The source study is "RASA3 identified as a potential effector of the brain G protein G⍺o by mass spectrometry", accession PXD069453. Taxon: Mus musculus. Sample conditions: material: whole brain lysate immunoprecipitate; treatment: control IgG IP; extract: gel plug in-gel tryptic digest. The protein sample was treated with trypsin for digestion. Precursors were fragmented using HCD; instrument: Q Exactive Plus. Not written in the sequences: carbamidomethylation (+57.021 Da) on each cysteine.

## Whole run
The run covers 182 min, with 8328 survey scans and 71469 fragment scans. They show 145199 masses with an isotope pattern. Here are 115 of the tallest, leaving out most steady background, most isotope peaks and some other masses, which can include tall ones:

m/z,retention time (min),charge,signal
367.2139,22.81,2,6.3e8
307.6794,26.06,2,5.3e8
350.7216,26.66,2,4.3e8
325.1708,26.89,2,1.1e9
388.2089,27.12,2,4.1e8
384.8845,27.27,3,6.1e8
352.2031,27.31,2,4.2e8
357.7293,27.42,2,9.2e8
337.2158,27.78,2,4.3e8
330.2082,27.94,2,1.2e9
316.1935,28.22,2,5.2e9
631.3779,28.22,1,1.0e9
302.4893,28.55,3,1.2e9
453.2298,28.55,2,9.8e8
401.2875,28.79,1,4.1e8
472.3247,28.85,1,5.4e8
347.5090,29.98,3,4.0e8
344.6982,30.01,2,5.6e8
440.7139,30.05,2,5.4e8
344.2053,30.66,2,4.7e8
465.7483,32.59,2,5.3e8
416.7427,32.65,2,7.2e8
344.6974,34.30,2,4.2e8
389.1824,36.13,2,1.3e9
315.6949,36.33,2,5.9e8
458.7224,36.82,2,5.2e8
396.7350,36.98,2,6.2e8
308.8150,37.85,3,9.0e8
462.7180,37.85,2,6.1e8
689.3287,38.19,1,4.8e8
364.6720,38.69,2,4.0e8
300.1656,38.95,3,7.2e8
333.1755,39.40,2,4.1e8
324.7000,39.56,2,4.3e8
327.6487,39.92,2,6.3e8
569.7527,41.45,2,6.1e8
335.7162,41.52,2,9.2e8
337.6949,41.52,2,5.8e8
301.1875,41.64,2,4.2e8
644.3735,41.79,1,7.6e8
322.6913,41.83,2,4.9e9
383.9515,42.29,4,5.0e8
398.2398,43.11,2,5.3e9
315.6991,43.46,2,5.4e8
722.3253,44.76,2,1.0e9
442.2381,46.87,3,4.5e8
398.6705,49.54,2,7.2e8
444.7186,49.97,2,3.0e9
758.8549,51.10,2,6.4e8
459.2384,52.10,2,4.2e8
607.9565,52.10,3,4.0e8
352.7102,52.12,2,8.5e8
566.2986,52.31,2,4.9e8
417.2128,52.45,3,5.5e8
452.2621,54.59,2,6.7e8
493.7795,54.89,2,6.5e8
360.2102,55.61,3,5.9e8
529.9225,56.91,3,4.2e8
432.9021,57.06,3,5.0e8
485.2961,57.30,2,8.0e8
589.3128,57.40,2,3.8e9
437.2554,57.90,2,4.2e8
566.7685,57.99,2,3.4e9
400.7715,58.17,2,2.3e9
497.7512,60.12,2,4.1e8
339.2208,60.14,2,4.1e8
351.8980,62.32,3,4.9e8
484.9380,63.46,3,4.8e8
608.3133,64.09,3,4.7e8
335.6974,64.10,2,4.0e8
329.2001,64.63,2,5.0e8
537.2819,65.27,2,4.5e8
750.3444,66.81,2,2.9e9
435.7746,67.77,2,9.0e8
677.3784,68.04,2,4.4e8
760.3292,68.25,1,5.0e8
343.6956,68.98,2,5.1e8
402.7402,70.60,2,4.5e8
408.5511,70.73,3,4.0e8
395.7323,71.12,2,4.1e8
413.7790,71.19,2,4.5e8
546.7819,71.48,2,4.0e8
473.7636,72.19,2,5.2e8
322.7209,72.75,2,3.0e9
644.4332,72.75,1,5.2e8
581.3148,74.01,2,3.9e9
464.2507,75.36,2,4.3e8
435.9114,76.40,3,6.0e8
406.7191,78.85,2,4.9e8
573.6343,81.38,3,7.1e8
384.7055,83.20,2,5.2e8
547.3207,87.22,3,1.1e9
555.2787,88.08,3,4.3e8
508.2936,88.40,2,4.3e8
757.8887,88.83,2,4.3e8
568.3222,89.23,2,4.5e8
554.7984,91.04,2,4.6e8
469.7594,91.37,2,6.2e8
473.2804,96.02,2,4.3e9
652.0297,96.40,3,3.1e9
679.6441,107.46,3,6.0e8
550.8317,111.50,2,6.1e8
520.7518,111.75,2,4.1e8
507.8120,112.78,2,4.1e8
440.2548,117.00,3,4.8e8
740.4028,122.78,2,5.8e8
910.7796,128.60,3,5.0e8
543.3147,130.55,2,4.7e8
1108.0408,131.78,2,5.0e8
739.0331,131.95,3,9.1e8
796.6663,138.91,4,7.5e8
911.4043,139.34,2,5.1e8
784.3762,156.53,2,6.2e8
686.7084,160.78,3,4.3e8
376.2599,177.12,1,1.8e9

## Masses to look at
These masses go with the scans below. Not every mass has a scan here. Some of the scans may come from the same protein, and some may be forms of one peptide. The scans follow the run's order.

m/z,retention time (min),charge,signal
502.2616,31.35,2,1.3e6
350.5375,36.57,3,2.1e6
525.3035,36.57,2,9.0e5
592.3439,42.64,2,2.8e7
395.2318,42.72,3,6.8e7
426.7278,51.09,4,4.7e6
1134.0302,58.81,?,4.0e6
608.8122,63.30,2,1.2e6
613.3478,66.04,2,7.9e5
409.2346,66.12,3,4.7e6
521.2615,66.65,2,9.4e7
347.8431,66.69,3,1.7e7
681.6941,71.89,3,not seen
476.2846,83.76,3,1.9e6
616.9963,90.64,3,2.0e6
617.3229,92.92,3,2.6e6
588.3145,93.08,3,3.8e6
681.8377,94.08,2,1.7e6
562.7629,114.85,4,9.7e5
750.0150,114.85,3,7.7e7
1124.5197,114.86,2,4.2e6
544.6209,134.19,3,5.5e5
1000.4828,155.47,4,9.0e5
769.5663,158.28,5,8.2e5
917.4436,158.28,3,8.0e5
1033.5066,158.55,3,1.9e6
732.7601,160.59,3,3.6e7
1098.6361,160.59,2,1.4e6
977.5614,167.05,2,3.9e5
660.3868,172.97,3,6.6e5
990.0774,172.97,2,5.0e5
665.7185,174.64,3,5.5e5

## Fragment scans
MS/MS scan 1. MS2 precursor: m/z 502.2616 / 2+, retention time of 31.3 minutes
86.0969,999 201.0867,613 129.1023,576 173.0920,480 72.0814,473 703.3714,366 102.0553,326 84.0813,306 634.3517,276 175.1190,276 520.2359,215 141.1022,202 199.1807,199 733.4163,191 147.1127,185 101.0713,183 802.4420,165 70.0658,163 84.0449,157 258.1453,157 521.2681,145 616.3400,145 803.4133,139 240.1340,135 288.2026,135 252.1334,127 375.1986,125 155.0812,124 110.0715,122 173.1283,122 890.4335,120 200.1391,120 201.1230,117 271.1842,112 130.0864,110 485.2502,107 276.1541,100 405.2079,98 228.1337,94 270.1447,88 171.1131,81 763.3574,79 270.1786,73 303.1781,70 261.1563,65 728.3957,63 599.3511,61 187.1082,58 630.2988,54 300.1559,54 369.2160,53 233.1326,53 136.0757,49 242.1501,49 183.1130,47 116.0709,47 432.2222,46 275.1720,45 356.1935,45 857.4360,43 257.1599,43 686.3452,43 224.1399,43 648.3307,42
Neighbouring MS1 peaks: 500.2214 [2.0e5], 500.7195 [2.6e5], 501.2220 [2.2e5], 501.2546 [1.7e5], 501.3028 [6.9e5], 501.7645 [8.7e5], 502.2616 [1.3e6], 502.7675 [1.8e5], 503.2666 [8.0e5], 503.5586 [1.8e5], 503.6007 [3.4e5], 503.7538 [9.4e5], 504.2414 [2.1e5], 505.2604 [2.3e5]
Identified fragments: 84.0449 Imm-E-H2O, 86.0969 Imm-L/I, 101.0713 Imm-Q, 102.0553 Imm-E, 173.1283 a2, 175.1190 y1, 183.1130 b2-H2O, 201.1230 b2, 270.1447 b3-H2O, 432.2222 y3, 803.4133 y7, 890.4335 y8
Proposed peptides:
1. ISSGNIQER	75%
Source protein: Phosphatidylinositol 3,4,5-trisphosphate-dependent Rac exchanger 2 protein (Prex2, Q3LAC4), if the peptide is right

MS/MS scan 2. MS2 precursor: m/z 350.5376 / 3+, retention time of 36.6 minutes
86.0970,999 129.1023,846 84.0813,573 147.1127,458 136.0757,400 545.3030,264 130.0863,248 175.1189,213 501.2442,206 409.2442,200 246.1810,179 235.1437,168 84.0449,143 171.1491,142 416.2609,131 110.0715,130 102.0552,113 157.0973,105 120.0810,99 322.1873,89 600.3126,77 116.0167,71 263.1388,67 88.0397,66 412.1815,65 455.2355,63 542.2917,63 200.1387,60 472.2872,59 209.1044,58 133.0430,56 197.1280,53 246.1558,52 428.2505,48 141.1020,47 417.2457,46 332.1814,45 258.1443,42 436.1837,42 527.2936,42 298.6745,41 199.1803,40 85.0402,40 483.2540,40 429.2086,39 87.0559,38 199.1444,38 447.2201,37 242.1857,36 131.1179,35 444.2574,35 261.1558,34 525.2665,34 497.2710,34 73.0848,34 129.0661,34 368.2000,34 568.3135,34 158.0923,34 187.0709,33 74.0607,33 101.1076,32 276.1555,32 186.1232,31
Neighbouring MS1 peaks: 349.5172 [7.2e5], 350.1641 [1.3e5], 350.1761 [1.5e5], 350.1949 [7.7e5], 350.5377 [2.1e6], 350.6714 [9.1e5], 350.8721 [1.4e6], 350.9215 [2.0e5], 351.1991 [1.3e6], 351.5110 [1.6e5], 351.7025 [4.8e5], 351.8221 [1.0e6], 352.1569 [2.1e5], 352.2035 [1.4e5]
Identified fragments: 74.0607 y1++, 84.0449 Imm-E-H2O, 84.0813 Imm-K-NH3, 86.0970 Imm-L/I, 87.0559 Imm-N, 101.1076 Imm-K, 102.0552 Imm-E, 129.1023 y1-H2O, 130.0863 y1-NH3, 136.0757 Imm-Y, 141.1020 b3-H2O++, 147.1127 y1, 242.1857 b2, 246.1810 y2, 263.1388 b5-NH3++, 409.2442 y3, 428.2505 b4, 429.2086 internal KGEN, 525.2665 b5-NH3, 542.2917 b5
Proposed peptides:
1. IKGENVYVK	99%
Source protein: Isoform 2 of Band 4.1-like protein 3 (Epb41l3, Q9WV92-2)

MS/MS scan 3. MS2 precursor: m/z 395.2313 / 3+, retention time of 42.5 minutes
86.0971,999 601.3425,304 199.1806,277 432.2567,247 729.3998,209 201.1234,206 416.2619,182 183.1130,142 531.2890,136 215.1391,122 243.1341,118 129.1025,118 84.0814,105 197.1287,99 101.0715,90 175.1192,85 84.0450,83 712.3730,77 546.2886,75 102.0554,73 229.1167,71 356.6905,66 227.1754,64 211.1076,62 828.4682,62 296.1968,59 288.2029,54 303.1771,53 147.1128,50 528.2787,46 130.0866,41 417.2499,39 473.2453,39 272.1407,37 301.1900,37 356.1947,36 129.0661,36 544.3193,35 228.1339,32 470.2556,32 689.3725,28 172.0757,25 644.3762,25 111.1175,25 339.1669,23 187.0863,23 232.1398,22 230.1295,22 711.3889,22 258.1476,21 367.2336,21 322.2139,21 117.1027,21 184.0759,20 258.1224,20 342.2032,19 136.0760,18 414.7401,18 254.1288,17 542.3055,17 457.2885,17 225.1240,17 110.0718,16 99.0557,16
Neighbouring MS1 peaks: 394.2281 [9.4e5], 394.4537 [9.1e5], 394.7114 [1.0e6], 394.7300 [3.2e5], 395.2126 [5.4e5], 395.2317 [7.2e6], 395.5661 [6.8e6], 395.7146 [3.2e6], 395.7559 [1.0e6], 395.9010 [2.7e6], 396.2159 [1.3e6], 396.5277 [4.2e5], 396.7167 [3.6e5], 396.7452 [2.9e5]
Identified fragments: 84.0450 Imm-E-H2O, 84.0814 Imm-K-NH3, 86.0971 Imm-L/I, 101.0715 Imm-Q, 102.0554 Imm-E, 129.1025 y1-H2O, 130.0866 y1-NH3, 147.1128 y1, 199.1806 a2, 201.1234 internal EV-CO, 211.1076 internal EV-H2O, 215.1391 internal LE-CO, 225.1240 internal LE-H2O, 227.1754 b2, 228.1339 internal VQ, 229.1167 internal EV, 243.1341 internal LE, 301.1900 y3, 342.2032 internal LEV, 356.1947 y7-H2O++, 356.6905 y7-NH3++, 414.7401 y8++, 457.2885 y4, 470.2556 y9-H2O++, 544.3193 y5, 601.3425 y6, 711.3889 y7-H2O, 712.3730 y7-NH3, 729.3998 y7, 828.4682 y8
Proposed peptides:
1. LLEVQGSRPGK	99%
Source protein: Serine/threonine-protein phosphatase PP1-alpha catalytic subunit (Ppp1ca, P62137)

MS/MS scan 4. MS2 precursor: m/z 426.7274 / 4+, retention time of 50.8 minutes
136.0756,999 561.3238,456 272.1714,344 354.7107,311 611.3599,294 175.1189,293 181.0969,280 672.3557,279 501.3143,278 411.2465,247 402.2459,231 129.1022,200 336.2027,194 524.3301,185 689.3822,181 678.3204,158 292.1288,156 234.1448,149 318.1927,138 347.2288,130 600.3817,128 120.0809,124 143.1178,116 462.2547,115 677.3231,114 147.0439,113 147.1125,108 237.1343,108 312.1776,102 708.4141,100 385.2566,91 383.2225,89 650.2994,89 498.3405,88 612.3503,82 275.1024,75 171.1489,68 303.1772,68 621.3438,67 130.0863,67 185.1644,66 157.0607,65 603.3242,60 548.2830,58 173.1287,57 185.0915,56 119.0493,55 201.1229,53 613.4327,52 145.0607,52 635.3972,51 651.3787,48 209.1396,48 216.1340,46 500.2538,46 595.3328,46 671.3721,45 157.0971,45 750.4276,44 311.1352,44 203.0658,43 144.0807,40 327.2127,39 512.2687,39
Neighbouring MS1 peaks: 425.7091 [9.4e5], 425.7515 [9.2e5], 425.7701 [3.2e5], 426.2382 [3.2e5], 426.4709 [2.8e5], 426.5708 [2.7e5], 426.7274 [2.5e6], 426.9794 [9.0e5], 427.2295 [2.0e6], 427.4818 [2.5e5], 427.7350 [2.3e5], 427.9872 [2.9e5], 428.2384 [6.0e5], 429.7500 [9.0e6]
Identified fragments: 143.1178 a2, 175.1189 y1, 272.1714 y2, 327.2127 b3, 385.2566 y3, 498.3405 y4, 595.3328 b6, 635.3972 y5, 750.4276 y6
Proposed peptides:
1. GIRPGNSGSQDHILPR	90%
Source protein: DDHD domain containing 1 (Ddhd1, F8WIJ5)
Another precursor seems to contribute: HVVPNEVVVQR (3+), giving 237.1343 b2, 303.1772 y2, 336.2027 b3, 402.2459 y3, 501.3143 y4, 600.3817 y5

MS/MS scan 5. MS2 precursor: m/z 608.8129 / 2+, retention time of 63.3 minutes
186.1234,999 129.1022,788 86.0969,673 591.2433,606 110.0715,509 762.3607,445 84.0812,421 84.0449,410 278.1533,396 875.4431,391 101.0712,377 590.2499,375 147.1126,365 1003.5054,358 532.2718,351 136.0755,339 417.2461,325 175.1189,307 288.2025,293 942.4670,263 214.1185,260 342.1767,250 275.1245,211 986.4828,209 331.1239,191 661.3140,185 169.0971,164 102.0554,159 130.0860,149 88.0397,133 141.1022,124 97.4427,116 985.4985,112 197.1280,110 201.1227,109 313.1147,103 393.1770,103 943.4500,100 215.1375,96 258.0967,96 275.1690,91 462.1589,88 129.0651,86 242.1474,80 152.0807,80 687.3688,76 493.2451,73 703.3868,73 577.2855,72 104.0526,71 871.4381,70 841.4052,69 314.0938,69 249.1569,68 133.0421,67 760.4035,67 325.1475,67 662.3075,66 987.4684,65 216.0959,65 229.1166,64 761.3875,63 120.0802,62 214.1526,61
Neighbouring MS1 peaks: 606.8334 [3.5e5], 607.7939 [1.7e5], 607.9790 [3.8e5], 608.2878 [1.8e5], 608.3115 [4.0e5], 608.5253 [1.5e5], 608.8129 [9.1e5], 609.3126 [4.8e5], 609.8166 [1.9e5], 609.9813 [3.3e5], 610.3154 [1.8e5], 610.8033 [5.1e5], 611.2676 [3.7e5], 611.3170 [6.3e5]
Identified fragments: 84.0449 Imm-E-H2O, 86.0969 Imm-L/I, 101.0712 Imm-Q, 102.0554 Imm-E, 175.1189 y1, 186.1234 a2, 214.1185 b2, 288.2025 y2, 325.1475 b3-NH3, 342.1767 b3, 417.2461 y3, 493.2451 y8-H2O++, 532.2718 y4, 661.3140 y5, 762.3607 y6, 875.4431 y7, 985.4985 y8-H2O, 986.4828 y8-NH3, 1003.5054 y8
Proposed peptides:
1. NVQLTEN[+0.9840]EIR	99%
Source protein: Serine/threonine-protein phosphatase PP1-alpha catalytic subunit (Ppp1ca, P62137)

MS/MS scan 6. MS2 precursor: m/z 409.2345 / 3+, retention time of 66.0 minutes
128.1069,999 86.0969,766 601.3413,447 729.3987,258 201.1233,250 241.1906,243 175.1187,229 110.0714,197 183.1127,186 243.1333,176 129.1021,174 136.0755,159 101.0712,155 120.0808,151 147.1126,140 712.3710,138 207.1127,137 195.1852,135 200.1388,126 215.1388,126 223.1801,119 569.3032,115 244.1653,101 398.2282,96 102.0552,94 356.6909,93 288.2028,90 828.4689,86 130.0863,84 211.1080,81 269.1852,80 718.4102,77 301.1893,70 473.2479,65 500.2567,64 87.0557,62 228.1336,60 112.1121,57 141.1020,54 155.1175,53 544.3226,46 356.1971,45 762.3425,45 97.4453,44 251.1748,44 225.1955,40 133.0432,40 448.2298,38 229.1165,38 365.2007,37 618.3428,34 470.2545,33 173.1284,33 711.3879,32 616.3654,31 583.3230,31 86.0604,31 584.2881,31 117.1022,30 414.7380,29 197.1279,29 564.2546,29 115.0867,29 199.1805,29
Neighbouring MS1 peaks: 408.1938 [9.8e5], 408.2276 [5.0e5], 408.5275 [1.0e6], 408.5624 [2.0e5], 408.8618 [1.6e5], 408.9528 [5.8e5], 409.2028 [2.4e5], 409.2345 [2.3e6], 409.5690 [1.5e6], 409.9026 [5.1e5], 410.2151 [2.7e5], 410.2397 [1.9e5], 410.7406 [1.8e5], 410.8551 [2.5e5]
Against scan 3, the neutral mass is about 42.01 Da heavier. Recurring here: scan 3's y1, y3, y5, y6, y7, y8 and y8++. Shifted by that mass: that scan's b2 to 269.1852.
Identified fragments: 86.0969 Imm-L/I, 101.0712 Imm-Q, 102.0552 Imm-E, 128.1069 a1, 129.1021 y1-H2O, 130.0863 y1-NH3, 147.1126 y1, 200.1388 internal VQ-CO, 201.1233 internal EV-CO, 211.1080 internal EV-H2O, 215.1388 internal LE-CO, 228.1336 internal VQ, 229.1165 internal EV, 241.1906 a2, 243.1333 internal LE, 251.1748 b2-H2O, 269.1852 b2, 301.1893 y3, 356.1971 y7-H2O++, 356.6909 y7-NH3++, 365.2007 y7++, 398.2282 b3, 414.7380 y8++, 470.2545 y9-H2O++, 544.3226 y5, 601.3413 y6, 711.3879 y7-H2O, 712.3710 y7-NH3, 729.3987 y7, 828.4689 y8
Proposed peptides:
1. [+42.0106]-LLEVQGSRPGK	85%
Source protein: Serine/threonine-protein phosphatase PP1-alpha catalytic subunit (Ppp1ca, P62137)

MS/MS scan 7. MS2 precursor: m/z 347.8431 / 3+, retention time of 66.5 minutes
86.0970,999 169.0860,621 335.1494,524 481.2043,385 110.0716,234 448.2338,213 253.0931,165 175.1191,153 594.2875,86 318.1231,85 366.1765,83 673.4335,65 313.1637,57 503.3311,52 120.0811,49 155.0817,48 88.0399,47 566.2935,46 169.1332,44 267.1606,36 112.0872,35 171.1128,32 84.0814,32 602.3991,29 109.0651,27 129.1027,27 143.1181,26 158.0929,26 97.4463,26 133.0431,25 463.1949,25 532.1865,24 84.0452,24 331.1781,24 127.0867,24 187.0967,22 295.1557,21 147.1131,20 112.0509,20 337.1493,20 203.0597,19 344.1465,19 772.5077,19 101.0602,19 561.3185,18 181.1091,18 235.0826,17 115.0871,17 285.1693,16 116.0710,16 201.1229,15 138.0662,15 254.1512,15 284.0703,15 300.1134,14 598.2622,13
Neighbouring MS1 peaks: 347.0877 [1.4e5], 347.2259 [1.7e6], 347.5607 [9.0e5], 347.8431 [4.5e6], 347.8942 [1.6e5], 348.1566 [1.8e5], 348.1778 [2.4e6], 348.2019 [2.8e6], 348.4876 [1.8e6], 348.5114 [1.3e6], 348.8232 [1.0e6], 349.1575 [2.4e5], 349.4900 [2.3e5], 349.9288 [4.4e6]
Identified fragments: 86.0970 Imm-L/I, 88.0399 Imm-D, 110.0716 Imm-H, 112.0872 Imm-R-NH3, 133.0431 Imm-C(cam), 158.0929 y1-NH3, 175.1191 y1, 235.0826 b2-H2O, 253.0931 b2, 318.1231 y2-NH3, 335.1494 y2, 344.1465 internal DLD, 366.1765 b3, 448.2338 y3, 463.1949 b4-H2O, 481.2043 b4, 561.3185 y4, 566.2935 a5, 594.2875 b5
Proposed peptides:
1. HDLDLICR	99%
Source protein: Serine/threonine-protein phosphatase PP1-alpha catalytic subunit (Ppp1ca, P62137) (or a close relative)

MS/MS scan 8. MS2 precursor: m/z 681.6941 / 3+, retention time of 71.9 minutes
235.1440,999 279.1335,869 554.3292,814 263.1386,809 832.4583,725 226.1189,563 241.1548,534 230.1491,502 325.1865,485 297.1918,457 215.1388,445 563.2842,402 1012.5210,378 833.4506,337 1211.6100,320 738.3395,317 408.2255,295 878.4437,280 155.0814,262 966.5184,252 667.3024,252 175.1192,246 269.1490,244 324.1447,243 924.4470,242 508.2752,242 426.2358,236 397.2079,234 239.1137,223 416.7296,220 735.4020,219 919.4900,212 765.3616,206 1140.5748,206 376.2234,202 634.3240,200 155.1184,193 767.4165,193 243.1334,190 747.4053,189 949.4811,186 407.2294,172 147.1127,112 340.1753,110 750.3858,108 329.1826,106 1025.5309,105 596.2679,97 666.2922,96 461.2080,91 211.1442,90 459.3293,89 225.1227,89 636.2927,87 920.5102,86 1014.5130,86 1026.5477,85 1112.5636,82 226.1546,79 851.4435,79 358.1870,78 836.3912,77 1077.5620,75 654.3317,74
Identified fragments: 226.1189 internal APG, 235.1440 a2, 263.1386 b2, 279.1335 y2, 325.1865 internal PGAV, 329.1826 internal GAVT, 376.2234 b3, 407.2294 y3, 416.7296 y8++, 426.2358 internal PGAVT, 508.2752 y4, 554.3292 internal PGAVTK, 735.4020 y7, 832.4583 y8, 1012.5210 b10, 1014.5130 y10-NH3, 1140.5748 b11, 1211.6100 b12
Proposed peptides:
1. VYIVTHGGGQQAPGAVTKPY	90%
Source protein: Signal-induced proliferation-associated 1-like protein 2 (Sipa1l2, Q80TE4)

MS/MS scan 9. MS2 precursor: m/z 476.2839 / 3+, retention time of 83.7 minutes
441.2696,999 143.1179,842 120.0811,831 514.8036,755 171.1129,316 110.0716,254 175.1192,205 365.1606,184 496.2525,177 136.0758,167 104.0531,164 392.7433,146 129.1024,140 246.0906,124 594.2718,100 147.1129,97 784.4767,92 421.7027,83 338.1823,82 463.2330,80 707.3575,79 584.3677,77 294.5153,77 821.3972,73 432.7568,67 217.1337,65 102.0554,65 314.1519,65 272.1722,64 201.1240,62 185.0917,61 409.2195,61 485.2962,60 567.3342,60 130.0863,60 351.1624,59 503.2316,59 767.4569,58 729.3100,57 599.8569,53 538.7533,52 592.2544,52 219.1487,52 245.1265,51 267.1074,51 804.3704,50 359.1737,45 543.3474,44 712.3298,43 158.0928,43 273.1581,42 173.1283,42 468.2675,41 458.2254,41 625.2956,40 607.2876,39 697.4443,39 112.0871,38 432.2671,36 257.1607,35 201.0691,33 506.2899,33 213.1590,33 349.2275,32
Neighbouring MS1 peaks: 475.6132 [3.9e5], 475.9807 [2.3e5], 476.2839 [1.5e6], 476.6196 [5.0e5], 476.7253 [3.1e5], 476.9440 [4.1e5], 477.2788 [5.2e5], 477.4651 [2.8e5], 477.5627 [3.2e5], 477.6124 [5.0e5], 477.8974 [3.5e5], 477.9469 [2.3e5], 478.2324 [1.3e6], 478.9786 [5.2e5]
Identified fragments: nothing assigned
Proposed peptides: unidentified
Part of the spectrum fits: MNLMNMAK (2+), giving 147.1129 y1, 246.0906 b2, 359.1737 b3, 463.2330 y4, 594.2718 y5, 707.3575 y6, 821.3972 y7

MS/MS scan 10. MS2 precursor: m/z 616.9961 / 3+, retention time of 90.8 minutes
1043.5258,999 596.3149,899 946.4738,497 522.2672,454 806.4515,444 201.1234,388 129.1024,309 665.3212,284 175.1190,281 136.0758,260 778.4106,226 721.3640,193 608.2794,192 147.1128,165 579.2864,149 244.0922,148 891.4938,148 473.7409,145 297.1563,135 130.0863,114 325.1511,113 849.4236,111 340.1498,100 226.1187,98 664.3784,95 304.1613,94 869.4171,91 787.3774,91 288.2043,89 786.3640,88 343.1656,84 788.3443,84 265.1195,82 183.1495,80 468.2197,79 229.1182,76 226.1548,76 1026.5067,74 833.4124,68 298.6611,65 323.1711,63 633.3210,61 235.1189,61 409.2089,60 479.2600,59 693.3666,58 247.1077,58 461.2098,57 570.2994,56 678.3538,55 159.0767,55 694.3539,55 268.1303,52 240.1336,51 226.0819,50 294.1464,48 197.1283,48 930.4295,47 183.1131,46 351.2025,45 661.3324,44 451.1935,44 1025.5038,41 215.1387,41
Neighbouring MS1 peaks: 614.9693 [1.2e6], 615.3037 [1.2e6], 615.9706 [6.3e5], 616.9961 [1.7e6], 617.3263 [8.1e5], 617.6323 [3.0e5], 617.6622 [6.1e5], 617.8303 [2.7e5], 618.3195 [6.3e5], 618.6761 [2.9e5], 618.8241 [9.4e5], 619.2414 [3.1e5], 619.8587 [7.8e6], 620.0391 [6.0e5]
Identified fragments: 175.1190 y1, 226.1187 internal PQ, 226.1548 b2, 297.1563 internal PAQ, 298.6611 b6++, 323.1711 internal PPQ, 461.2098 y4, 468.2197 internal PAQGN, 473.7409 y8++, 522.2672 y9++, 570.2994 y10-NH3++, 579.2864 b6-NH3, 596.3149 b6, 608.2794 y5, 693.3666 b7, 721.3640 y6, 806.4515 b8, 849.4236 y7, 946.4738 y8, 1026.5067 y9-NH3, 1043.5258 y9
Proposed peptides:
1. KPAQGNPLPPQIFNGDR	99%
Source protein: SH3 domain-binding glutamic acid-rich-like protein 2 (Sh3bgrl2, Q8BG73)

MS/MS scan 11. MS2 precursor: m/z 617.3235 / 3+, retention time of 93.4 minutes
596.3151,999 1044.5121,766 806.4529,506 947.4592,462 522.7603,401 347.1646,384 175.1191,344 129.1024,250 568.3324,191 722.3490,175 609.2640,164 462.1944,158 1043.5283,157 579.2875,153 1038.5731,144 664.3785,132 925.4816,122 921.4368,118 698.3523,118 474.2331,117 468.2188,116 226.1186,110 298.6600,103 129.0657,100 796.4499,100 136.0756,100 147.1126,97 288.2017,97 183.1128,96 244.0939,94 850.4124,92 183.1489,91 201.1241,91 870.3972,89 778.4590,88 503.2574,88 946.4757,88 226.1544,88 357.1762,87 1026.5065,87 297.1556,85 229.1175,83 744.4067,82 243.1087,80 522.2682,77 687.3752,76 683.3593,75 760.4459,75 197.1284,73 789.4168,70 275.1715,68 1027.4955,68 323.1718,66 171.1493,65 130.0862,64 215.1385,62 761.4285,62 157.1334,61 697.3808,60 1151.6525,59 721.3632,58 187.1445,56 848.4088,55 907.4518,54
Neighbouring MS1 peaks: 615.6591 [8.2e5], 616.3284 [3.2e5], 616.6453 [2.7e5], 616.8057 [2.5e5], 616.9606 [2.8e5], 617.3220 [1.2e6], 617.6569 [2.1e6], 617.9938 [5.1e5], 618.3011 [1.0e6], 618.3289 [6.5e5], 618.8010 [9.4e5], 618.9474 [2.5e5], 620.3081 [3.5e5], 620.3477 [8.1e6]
Relative to scan 10, this peptide measures about 0.98 Da heavier. The peaks in common include that scan's b2, b6, b6++, b8 and y1. Shifted by that mass: that scan's y4 to 462.1944, y5 to 609.2640, y6 to 722.3490, y7 to 850.4124, y8 to 947.4592.
Identified fragments: 175.1191 y1, 226.1186 internal PQ, 226.1544 b2, 297.1556 internal PAQ, 298.6600 b6++, 323.1718 internal PPQ, 347.1646 y3, 462.1944 y4, 468.2188 internal PAQGN, 474.2331 y8++, 522.7603 y9++, 579.2875 b6-NH3, 596.3151 b6, 609.2640 y5, 698.3523 internal PPQIFN[+0.9840], 722.3490 y6, 778.4590 a8, 806.4529 b8, 850.4124 y7, 925.4816 prec++, 947.4592 y8, 1026.5065 y9-H2O, 1044.5121 y9
Proposed peptides:
1. KPAQGNPLPPQIFN[+0.9840]GDR	90%
Source protein: SH3 domain-binding glutamic acid-rich-like protein 2 (Sh3bgrl2, Q8BG73)

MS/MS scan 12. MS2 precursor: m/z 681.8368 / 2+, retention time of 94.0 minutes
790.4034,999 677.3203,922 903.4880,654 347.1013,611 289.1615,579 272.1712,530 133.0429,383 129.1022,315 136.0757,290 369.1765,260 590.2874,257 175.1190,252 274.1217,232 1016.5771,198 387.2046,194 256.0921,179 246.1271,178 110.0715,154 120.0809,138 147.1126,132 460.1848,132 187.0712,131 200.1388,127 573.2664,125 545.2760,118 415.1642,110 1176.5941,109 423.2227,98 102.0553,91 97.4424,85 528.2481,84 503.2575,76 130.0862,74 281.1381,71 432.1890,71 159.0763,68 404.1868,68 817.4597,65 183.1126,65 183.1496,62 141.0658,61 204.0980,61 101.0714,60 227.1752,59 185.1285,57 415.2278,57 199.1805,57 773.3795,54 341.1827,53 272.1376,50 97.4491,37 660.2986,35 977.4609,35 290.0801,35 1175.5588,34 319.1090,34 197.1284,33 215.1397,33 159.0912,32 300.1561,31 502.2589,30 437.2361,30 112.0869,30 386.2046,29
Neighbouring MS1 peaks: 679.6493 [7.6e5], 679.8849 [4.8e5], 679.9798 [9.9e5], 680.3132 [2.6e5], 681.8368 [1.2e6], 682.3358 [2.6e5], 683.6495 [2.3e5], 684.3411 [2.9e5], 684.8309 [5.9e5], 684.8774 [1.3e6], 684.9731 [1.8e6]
Identified fragments: 102.0553 Imm-E, 112.0869 Imm-R-NH3, 133.0429 Imm-C(cam), 159.0763 a2, 175.1190 y1, 187.0712 b2, 199.1805 internal LL-CO, 227.1752 internal LL, 246.1271 internal CL-CO, 272.1376 y2-NH3, 274.1217 internal CL, 289.1615 y2, 290.0801 internal EC, 319.1090 a3, 347.1013 b3, 387.2046 internal CLL, 404.1868 y3, 432.1890 a4, 460.1848 b4, 503.2575 y4, 545.2760 a5, 573.2664 b5, 590.2874 y5, 660.2986 y6-NH3, 677.3203 y6, 773.3795 b7, 790.4034 y7, 903.4880 y8, 1016.5771 y9, 1176.5941 y10
Proposed peptides:
1. GECLLLSSVDNR	99%
Source protein: Signal-induced proliferation-associated 1-like protein 2 (Sipa1l2, Q80TE4)

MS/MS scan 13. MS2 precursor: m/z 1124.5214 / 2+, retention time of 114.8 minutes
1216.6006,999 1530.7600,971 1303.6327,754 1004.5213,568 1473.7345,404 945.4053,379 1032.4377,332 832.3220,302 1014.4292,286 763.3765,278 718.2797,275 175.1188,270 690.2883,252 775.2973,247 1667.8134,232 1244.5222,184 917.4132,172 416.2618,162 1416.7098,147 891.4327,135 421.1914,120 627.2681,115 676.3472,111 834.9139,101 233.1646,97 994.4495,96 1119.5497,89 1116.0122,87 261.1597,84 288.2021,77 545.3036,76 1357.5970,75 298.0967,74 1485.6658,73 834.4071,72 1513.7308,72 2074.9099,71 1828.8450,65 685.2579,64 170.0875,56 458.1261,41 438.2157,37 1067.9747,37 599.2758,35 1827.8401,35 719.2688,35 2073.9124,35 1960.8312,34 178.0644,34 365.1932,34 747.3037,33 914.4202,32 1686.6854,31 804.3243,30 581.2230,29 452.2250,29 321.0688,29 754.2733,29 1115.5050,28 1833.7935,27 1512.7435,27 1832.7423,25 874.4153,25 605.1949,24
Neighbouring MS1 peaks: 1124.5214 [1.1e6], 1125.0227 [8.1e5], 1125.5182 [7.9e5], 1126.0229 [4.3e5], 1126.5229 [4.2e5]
Identified fragments: 175.1188 y1, 233.1646 a2, 261.1597 b2, 288.2021 y2, 298.0967 internal CH, 321.0688 internal CC, 365.1932 internal HGGL, 416.2618 y3, 421.1914 b3, 458.1261 internal CCH, 545.3036 y4, 581.2230 b4, 605.1949 internal FCCH, 676.3472 y5, 690.2883 a5, 718.2797 b5, 747.3037 a6, 763.3765 y6, 775.2973 b6, 804.3243 a7, 832.3220 b7, 834.4071 y15++, 834.9139 y15++ M+1, 874.4153 y7-NH3, 891.4327 y7, 914.4202 y16++, 917.4132 a8, 945.4053 b8, 994.4495 y17++, 1004.5213 y8, 1014.4292 b9-H2O, 1032.4377 b9, 1067.9747 y18++, 1115.5050 prec-H2O++, 1116.0122 prec-NH3++, 1119.5497 y9, 1216.6006 y10, 1244.5222 b11, 1303.6327 y11, 1357.5970 b12, 1416.7098 y12, 1473.7345 y13, 1485.6658 b13, 1512.7435 y14-H2O, 1513.7308 y14-NH3, 1530.7600 y14, 1667.8134 y15, 1686.6854 b15-NH3, 1827.8401 y16, 1828.8450 y16 M+1, 1960.8312 b17, 2073.9124 b18, 2074.9099 b18 M+1
Proposed peptides:
1. IFCCHGGLSPDLQSMEQIR	99%
Source protein: Serine/threonine-protein phosphatase PP1-alpha catalytic subunit (Ppp1ca, P62137) (or a close relative)

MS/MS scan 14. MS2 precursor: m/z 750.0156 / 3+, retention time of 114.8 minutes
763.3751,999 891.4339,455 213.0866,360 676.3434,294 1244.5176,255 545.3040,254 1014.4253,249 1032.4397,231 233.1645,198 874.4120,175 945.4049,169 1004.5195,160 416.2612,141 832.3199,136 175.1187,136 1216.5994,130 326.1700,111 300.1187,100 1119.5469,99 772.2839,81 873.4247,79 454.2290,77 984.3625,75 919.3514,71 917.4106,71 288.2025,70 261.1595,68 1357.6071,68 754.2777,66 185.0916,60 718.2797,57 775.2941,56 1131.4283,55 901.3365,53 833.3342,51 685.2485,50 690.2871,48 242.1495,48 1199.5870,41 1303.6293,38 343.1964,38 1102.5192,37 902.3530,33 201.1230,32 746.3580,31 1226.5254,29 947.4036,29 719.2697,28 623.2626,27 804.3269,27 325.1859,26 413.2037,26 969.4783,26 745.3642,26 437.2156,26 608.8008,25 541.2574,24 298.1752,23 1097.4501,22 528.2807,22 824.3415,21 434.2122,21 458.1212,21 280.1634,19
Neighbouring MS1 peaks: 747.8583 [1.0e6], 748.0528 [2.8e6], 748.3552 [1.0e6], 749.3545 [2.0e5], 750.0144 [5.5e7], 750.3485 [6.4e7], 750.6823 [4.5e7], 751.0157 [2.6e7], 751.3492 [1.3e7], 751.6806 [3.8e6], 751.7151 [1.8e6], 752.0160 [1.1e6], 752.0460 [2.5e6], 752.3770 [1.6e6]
Same neutral mass as scan 13, in a different charge state and at about the same time. Shared peaks include scan 13's y4, y5, y6, y7, y8, y9, y10 and y11.
Identified fragments: 175.1187 y1, 185.0916 internal SP, 201.1230 internal LS, 213.0866 internal PD, 233.1645 a2, 242.1495 internal LQ, 261.1595 b2, 280.1634 internal LSP-H2O, 288.2025 y2, 298.1752 internal LSP, 300.1187 internal SPD, 326.1700 internal PDL, 413.2037 internal LSPD, 416.2612 y3, 437.2156 y7-H2O++, 454.2290 internal PDLQ, 528.2807 y4-NH3, 541.2574 internal PDLQS, 545.3040 y4, 608.8008 y10++, 676.3434 y5, 690.2871 a5, 718.2797 b5, 745.3642 y6-H2O, 763.3751 y6, 775.2941 b6, 804.3269 a7, 832.3199 b7, 873.4247 y7-H2O, 874.4120 y7-NH3, 891.4339 y7, 917.4106 a8, 945.4049 b8, 1004.5195 y8, 1014.4253 b9-H2O, 1032.4397 b9, 1102.5192 y9-NH3, 1119.5469 y9, 1216.5994 y10, 1244.5176 b11, 1303.6293 y11, 1357.6071 b12
Proposed peptides:
1. IFCCHGGLSPDLQSMEQIR	99%
Source protein: Serine/threonine-protein phosphatase PP1-alpha catalytic subunit (Ppp1ca, P62137) (or a close relative)

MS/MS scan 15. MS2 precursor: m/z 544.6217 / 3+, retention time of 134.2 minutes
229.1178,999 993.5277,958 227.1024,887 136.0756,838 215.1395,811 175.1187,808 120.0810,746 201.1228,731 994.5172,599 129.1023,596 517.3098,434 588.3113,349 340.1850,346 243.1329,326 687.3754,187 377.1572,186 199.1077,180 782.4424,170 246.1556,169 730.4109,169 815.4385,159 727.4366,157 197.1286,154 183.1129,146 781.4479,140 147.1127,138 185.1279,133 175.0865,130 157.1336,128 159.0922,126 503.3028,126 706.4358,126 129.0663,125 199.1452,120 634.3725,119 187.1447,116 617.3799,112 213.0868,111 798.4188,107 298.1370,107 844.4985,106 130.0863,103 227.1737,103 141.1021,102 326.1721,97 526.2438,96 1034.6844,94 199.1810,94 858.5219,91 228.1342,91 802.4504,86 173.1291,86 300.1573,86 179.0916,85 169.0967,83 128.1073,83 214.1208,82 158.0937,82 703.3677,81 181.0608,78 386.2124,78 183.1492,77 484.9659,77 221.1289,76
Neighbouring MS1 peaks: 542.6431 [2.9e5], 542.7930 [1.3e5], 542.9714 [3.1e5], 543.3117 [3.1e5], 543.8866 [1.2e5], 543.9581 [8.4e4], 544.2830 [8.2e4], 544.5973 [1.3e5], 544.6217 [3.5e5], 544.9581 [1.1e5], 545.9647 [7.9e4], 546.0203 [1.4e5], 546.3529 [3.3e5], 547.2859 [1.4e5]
Identified fragments: 120.0810 Imm-F, 158.0937 y1-NH3, 175.1187 y1, 201.1228 a2, 229.1178 b2, 300.1573 b3, 326.1721 internal LPD, 340.1850 internal PEL, 526.2438 b5, 634.3725 y5, 781.4479 y6, 993.5277 y8
Proposed peptides:
1. LDAPELPDFSMLKR	98%
Source protein: Vacuolar protein sorting-associated protein 33B (Vps33b, P59016)

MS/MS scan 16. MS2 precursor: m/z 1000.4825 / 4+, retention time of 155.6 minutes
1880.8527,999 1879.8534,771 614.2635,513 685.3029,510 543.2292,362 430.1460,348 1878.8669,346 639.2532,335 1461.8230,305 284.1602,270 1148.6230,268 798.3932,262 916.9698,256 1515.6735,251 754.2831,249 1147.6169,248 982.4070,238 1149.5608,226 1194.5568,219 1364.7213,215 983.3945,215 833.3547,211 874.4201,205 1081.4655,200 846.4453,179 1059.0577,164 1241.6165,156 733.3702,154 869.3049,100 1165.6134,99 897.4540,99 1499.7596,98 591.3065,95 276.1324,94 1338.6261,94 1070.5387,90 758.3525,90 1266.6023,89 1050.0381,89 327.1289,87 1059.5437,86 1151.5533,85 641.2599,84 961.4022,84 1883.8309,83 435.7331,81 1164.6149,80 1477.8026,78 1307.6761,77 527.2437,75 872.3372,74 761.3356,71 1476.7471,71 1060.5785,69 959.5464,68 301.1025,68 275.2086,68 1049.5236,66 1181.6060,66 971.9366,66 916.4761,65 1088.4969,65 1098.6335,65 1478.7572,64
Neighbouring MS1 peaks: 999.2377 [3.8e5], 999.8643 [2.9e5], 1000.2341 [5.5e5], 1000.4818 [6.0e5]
Identified fragments: 435.7331 b7++, 591.3065 b10++, 758.3525 y13++, 833.3547 y7, 961.4022 y8, 1181.6060 b10, 1241.6165 b21++, 1338.6261 b23-H2O++, 1515.6735 y13
Proposed peptides:
1. RIMRPTDVPDQGLLCDLLWSDPDKDVQGWGENDR with an M+2 precursor	60%
Source protein: Serine/threonine-protein phosphatase PP1-alpha catalytic subunit (Ppp1ca, P62137), if the peptide is right

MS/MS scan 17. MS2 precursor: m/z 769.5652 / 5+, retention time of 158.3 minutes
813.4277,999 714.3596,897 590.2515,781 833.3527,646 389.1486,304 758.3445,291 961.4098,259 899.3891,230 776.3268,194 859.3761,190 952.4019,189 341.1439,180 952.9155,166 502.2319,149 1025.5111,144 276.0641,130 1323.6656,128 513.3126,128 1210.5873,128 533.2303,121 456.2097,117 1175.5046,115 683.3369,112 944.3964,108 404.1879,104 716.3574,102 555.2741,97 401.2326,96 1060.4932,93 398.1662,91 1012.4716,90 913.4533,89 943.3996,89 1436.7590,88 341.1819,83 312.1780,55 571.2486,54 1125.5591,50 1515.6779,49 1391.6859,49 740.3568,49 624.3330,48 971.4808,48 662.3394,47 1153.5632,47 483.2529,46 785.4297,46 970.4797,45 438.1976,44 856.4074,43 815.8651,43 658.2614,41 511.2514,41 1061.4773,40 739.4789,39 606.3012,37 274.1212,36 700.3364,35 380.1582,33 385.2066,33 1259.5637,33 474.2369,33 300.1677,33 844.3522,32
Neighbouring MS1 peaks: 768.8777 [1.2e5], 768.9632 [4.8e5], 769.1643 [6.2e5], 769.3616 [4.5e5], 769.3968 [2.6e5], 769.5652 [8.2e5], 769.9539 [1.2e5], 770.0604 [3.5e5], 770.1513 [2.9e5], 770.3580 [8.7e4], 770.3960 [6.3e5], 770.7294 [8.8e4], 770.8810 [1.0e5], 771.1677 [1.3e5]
Identified fragments: 274.1212 internal LC, 276.0641 internal CD, 300.1677 b5++, 341.1439 internal PDQ, 341.1819 internal PDK, 380.1582 y6-NH3++, 389.1486 internal LCD, 398.1662 internal PDQG, 401.2326 b3, 404.1879 y3, 456.2097 internal DPDK, 502.2319 internal LLCD, 511.2514 internal PDQGL, 533.2303 y4, 555.2741 internal PDKDV, 590.2515 y5, 624.3330 internal PDQGLL, 662.3394 b12++, 683.3369 internal PDKDVQ, 714.3596 b6, 758.3445 y13++, 776.3268 y6, 785.4297 a7, 813.4277 b7, 833.3527 y7, 856.4074 b15++, 859.3761 y15++, 943.3996 y8-H2O, 944.3964 y8-H2O M+1, 961.4098 y8, 1025.5111 b9, 1153.5632 b10, 1175.5046 y10, 1210.5873 b11, 1259.5637 y21++, 1323.6656 b12, 1436.7590 b13, 1515.6779 y13
Proposed peptides:
1. IMRPTDVPDQGLLCDLLWSDPDKDVQGWGENDR with an M+3 precursor	99%
Source protein: Serine/threonine-protein phosphatase PP1-alpha catalytic subunit (Ppp1ca, P62137)

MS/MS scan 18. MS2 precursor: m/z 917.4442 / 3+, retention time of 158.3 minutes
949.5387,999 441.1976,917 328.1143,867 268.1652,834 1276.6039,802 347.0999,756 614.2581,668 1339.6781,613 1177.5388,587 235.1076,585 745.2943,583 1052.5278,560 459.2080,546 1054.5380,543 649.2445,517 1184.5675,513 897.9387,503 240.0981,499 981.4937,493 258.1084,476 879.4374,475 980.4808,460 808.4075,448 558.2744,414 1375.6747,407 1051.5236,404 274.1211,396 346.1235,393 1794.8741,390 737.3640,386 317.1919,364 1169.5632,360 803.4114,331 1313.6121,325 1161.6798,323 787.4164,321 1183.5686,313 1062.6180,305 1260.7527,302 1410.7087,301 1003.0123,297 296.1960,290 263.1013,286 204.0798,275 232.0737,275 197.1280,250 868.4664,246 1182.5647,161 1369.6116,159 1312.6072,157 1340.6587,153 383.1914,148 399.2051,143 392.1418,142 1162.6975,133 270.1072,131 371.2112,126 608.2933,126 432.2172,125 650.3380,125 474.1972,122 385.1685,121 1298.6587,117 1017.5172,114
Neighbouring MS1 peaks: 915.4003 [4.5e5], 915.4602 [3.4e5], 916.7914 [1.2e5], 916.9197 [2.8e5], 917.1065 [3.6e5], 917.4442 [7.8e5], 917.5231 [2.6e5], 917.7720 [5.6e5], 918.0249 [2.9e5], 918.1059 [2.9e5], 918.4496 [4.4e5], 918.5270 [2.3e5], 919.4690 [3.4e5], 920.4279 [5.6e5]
Identified fragments: 204.0798 a2, 232.0737 b2, 258.1084 internal DAA, 268.1652 internal PGL, 270.1072 internal DPG, 317.1919 y3, 347.0999 b3, 383.1914 internal DPGL, 385.1685 internal PDTA, 399.2051 internal PGLM, 432.2172 y4, 614.2581 b6, 745.2943 b7, 868.4664 y8, 897.9387 y17++, 1003.0123 y19++, 1054.5380 y9, 1169.5632 y10, 1339.6781 y12, 1410.7087 y13, 1794.8741 y17
Proposed peptides:
1. CADPGLMPLPDTAAGLDWSHLVDAAR with an M+1 precursor	90%
Source protein: Signal-induced proliferation-associated 1-like protein 2 (Sipa1l2, Q80TE4)

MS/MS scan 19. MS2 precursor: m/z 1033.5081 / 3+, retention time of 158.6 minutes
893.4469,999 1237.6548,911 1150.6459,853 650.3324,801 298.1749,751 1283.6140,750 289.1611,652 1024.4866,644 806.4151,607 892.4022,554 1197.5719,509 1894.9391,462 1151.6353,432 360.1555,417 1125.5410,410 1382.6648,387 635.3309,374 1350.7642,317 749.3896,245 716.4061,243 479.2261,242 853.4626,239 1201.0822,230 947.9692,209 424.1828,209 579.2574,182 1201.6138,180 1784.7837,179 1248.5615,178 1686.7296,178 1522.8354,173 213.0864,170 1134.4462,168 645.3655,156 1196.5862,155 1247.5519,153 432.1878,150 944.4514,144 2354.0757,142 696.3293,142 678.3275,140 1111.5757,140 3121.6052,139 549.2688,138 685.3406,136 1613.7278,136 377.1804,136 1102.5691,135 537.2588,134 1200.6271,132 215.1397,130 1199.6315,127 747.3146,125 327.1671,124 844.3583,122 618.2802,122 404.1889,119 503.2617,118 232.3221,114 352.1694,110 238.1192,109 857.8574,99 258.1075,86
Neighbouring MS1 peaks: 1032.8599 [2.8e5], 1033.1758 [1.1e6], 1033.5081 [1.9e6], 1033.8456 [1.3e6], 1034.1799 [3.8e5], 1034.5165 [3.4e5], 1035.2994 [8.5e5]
Identified fragments: 298.1749 internal ISP, 327.1671 b4-H2O, 360.1555 internal FPD, 549.2688 b6, 645.3655 y6, 678.3275 b7-H2O, 696.3293 b7, 716.4061 y7, 853.4626 y8, 947.9692 y18++, 1150.6459 y11, 1201.0822 y22++, 1237.6548 y12, 1350.7642 y13, 1522.8354 y15, 1894.9391 y18
Proposed peptides:
1. VTGSFGFPDFFPCDTAISPSLHAAAQISR with an M+2 precursor	90%
Source protein: Signal-induced proliferation-associated 1-like protein 2 (Sipa1l2, Q80TE4)

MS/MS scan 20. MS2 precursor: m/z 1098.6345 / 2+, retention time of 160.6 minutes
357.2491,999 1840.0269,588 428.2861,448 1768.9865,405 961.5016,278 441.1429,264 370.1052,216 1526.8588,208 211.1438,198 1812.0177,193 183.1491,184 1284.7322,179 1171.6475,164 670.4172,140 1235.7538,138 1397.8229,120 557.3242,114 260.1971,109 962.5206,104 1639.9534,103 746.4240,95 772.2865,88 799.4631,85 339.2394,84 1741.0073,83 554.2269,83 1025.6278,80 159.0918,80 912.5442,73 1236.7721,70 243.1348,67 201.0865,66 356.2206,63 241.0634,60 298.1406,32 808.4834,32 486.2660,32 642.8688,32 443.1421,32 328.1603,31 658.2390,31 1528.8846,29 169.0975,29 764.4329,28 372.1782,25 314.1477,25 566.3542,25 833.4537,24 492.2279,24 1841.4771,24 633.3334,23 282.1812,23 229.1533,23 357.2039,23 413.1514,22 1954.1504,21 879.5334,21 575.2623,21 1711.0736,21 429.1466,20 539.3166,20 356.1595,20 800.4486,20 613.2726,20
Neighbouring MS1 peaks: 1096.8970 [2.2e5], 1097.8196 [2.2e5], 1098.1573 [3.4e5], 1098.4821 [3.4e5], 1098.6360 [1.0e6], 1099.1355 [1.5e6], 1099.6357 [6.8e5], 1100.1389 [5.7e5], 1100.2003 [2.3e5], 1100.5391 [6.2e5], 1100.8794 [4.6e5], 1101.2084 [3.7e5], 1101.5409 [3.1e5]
Identified fragments: 169.0975 internal AP, 183.1491 internal PI-CO, 201.0865 internal EA, 211.1438 internal PI, 243.1348 internal EI, 260.1971 y2, 282.1812 internal APL, 298.1406 internal EAP, 339.2394 y3-H2O, 356.1595 b3-NH3, 356.2206 internal LLE, 357.2491 y3, 372.1782 internal ELE, 428.2861 y4, 486.2660 b4, 539.3166 y5-H2O, 557.3242 y5, 566.3542 internal PILLE, 633.3334 b5, 642.8688 b11++, 670.4172 y6, 746.4240 b6, 799.4631 y7, 833.4537 b7, 912.5442 y8, 961.5016 b8, 1025.6278 y9, 1171.6475 b10, 1235.7538 y11, 1284.7322 b11, 1397.8229 b12, 1526.8588 b13, 1639.9534 b14, 1768.9865 b15, 1812.0177 a16, 1840.0269 b16
Proposed peptides:
1. SREIFLSQPILLELEAPLK	99%
Source protein: Serine/threonine-protein phosphatase PP1-alpha catalytic subunit (Ppp1ca, P62137) (or a close relative)

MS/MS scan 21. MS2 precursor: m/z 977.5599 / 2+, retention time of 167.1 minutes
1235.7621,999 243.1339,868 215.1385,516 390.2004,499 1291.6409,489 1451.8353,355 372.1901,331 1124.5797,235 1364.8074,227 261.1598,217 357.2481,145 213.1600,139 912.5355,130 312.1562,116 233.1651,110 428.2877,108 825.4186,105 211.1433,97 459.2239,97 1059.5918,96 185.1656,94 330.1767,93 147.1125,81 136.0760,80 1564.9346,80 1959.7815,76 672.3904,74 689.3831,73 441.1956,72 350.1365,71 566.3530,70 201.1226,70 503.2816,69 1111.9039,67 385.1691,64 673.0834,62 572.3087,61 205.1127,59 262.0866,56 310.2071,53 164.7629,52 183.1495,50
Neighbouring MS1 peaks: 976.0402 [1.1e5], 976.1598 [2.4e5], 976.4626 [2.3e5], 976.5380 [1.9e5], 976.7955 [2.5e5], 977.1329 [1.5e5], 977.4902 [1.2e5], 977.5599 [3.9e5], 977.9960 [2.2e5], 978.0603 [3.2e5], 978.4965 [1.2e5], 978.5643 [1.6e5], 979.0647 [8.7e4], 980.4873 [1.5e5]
Against scan 20, this peptide measures about 242.15 Da lighter. The peaks in common include that scan's y3, y4, y8 and y11.
Identified fragments: 147.1125 y1, 183.1495 internal PI-CO, 201.1226 internal LS, 211.1433 internal PI, 215.1385 a2, 233.1651 internal IF-CO, 243.1339 b2, 261.1598 internal IF, 357.2481 y3, 372.1901 b3-H2O, 390.2004 b3, 428.2877 y4, 503.2816 b4, 566.3530 internal PILLE, 572.3087 b5-H2O, 912.5355 y8, 1235.7621 y11, 1364.8074 y12, 1451.8353 y13, 1564.9346 y14
Proposed peptides:
1. EIFLSQ[+0.9840]PILLELEAPLK	99%
Source protein: Serine/threonine-protein phosphatase PP1-alpha catalytic subunit (Ppp1ca, P62137) (or a close relative)

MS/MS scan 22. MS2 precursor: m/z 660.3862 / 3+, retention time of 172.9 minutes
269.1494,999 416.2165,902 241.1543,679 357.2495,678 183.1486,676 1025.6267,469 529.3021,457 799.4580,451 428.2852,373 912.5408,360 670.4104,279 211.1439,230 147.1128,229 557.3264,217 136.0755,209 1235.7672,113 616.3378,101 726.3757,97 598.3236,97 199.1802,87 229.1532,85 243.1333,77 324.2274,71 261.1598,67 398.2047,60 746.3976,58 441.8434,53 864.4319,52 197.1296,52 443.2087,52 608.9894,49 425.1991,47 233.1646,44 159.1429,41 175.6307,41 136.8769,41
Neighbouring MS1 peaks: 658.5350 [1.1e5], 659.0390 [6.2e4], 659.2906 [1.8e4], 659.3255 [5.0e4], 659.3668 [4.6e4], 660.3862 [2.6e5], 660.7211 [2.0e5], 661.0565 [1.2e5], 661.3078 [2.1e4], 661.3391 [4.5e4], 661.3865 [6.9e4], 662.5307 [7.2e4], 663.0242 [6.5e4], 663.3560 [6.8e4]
Against scan 21, this peptide measures about 25.03 Da heavier. The peaks in common include scan 21's y1, y3, y4, y8 and y11.
Identified fragments: 147.1128 y1, 183.1486 internal PI-CO, 211.1439 internal PI, 233.1646 internal IF-CO, 241.1543 a2, 243.1333 internal LE, 261.1598 internal IF, 269.1494 b2, 324.2274 internal PIL, 357.2495 y3, 398.2047 b3-H2O, 416.2165 b3, 428.2852 y4, 529.3021 b4, 557.3264 y5, 598.3236 b5-H2O, 616.3378 b5, 670.4104 y6, 726.3757 b6-H2O, 799.4580 y7, 912.5408 y8, 1025.6267 y9, 1235.7672 y11
Proposed peptides:
1. [+26.0157]-EIFLSQPILLELEAPLK	90%
Source protein: Serine/threonine-protein phosphatase PP1-alpha catalytic subunit (Ppp1ca, P62137) (or a close relative)

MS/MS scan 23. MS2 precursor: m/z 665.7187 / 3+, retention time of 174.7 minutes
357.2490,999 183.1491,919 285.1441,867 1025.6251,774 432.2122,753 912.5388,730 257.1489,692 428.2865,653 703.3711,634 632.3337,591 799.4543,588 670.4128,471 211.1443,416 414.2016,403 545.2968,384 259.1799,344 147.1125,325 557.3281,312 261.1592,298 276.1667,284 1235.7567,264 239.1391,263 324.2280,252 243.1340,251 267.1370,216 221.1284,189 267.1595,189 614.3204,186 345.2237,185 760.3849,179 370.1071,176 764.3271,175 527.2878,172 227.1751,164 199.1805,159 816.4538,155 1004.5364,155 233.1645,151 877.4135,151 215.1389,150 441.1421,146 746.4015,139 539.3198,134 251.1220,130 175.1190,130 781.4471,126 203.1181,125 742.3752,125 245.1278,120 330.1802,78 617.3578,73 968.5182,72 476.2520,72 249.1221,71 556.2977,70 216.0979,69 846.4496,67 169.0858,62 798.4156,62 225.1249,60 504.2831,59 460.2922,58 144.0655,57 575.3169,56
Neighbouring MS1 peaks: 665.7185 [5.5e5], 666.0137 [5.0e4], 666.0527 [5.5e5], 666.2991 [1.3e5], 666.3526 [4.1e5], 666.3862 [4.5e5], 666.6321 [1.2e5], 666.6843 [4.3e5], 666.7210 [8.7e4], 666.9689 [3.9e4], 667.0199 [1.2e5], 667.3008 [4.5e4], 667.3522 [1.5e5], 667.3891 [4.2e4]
Against scan 22, this peptide measures about 16.00 Da heavier. Shared peaks include that scan's y3, y4, y5, y6, y7, y8, y9 and y11. Moved by the same mass: that scan's b2 to 285.1441, b3 to 432.2122, b4 to 545.2968, b5 to 632.3337.
Identified fragments: 144.0655 a1, 147.1125 y1, 183.1491 internal PI-CO, 199.1805 internal IL-CO, 211.1443 internal PI, 215.1389 internal LE-CO, 216.0979 internal SQ, 225.1249 internal LE-H2O, 227.1751 internal IL, 233.1645 internal IF-CO, 243.1340 internal LE, 257.1489 a2, 261.1592 internal IF, 267.1370 b2-H2O, 285.1441 b2, 324.2280 internal PIL, 357.2490 y3, 414.2016 b3-H2O, 428.2865 y4, 432.2122 b3, 476.2520 internal FLSQ, 527.2878 b4-H2O, 539.3198 y5-H2O, 545.2968 b4, 557.3281 y5, 614.3204 b5-H2O, 632.3337 b5, 670.4128 y6, 742.3752 b6-H2O, 760.3849 b6, 781.4471 y7-H2O, 799.4543 y7, 912.5388 y8, 1025.6251 y9, 1235.7567 y11
Proposed peptides:
1. [+42.0106]-EIFLSQPILLELEAPLK	70%
Source protein: Serine/threonine-protein phosphatase PP1-alpha catalytic subunit (Ppp1ca, P62137) (or a close relative), if the peptide is right

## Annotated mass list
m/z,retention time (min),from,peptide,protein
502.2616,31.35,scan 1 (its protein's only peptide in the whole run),ISSGNIQER (uncertain),"Prex2, if the peptide is right (rests on one peptide)"
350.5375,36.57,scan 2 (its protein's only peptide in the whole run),IKGENVYVK,Epb41l3 (rests on one peptide)
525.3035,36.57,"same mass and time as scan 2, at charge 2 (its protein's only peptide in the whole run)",IKGENVYVK,Epb41l3 (rests on one peptide)
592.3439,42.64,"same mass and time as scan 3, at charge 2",LLEVQGSRPGK,Ppp1ca
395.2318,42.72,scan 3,LLEVQGSRPGK,Ppp1ca
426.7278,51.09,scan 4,GIRPGNSGSQDHILPR,Ddhd1
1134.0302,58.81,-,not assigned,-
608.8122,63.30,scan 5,NVQLTEN[+0.9840]EIR,Ppp1ca
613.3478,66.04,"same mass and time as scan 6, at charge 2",[+42.0106]-LLEVQGSRPGK,Ppp1ca
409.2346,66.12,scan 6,[+42.0106]-LLEVQGSRPGK,Ppp1ca
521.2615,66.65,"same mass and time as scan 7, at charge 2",HDLDLICR,Ppp1ca (or a close relative)
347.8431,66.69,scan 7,HDLDLICR,Ppp1ca (or a close relative)
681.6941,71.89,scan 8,VYIVTHGGGQQAPGAVTKPY,Sipa1l2
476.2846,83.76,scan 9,not assigned,-
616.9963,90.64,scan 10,KPAQGNPLPPQIFNGDR,Sh3bgrl2
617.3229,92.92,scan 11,KPAQGNPLPPQIFN[+0.9840]GDR,Sh3bgrl2
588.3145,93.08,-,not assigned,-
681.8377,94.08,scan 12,GECLLLSSVDNR,Sipa1l2
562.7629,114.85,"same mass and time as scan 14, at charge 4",IFCCHGGLSPDLQSMEQIR,Ppp1ca (or a close relative)
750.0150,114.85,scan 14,IFCCHGGLSPDLQSMEQIR,Ppp1ca (or a close relative)
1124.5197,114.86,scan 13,IFCCHGGLSPDLQSMEQIR,Ppp1ca (or a close relative)
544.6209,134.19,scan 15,LDAPELPDFSMLKR,Vps33b
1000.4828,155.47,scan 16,RIMRPTDVPDQGLLCDLLWSDPDKDVQGWGENDR with an M+2 precursor (uncertain),"Ppp1ca, if the peptide is right"
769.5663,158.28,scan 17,IMRPTDVPDQGLLCDLLWSDPDKDVQGWGENDR with an M+3 precursor,Ppp1ca
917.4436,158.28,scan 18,CADPGLMPLPDTAAGLDWSHLVDAAR with an M+1 precursor,Sipa1l2
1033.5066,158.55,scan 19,VTGSFGFPDFFPCDTAISPSLHAAAQISR with an M+2 precursor,Sipa1l2
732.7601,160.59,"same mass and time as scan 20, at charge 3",SREIFLSQPILLELEAPLK,Ppp1ca (or a close relative)
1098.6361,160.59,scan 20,SREIFLSQPILLELEAPLK,Ppp1ca (or a close relative)
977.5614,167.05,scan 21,EIFLSQ[+0.9840]PILLELEAPLK,Ppp1ca (or a close relative)
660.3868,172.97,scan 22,[+26.0157]-EIFLSQPILLELEAPLK,Ppp1ca (or a close relative)
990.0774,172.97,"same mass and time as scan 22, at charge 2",[+26.0157]-EIFLSQPILLELEAPLK,Ppp1ca (or a close relative)
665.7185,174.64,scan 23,[+42.0106]-EIFLSQPILLELEAPLK (uncertain),"Ppp1ca (or a close relative), if the peptide is right"

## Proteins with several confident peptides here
- Scans 3, 5, 6, 7, 13, 14, 17, 20, 21 and 22: 7 peptides of Serine/threonine-protein phosphatase PP1-alpha catalytic subunit (Ppp1ca, P62137). These scans cover residues 16-36, 42-60, 169-187, 189-221 and 239-246 of its 330 residues. 4 of the peptides could also come from a close relative. Scans 16 and 23 may belong here too.
- Scans 8, 12, 18 and 19: 4 peptides of Signal-induced proliferation-associated 1-like protein 2 (Sipa1l2, Q80TE4). These scans cover residues 225-253, 918-929, 1368-1387 and 1559-1584 of its 1722 residues.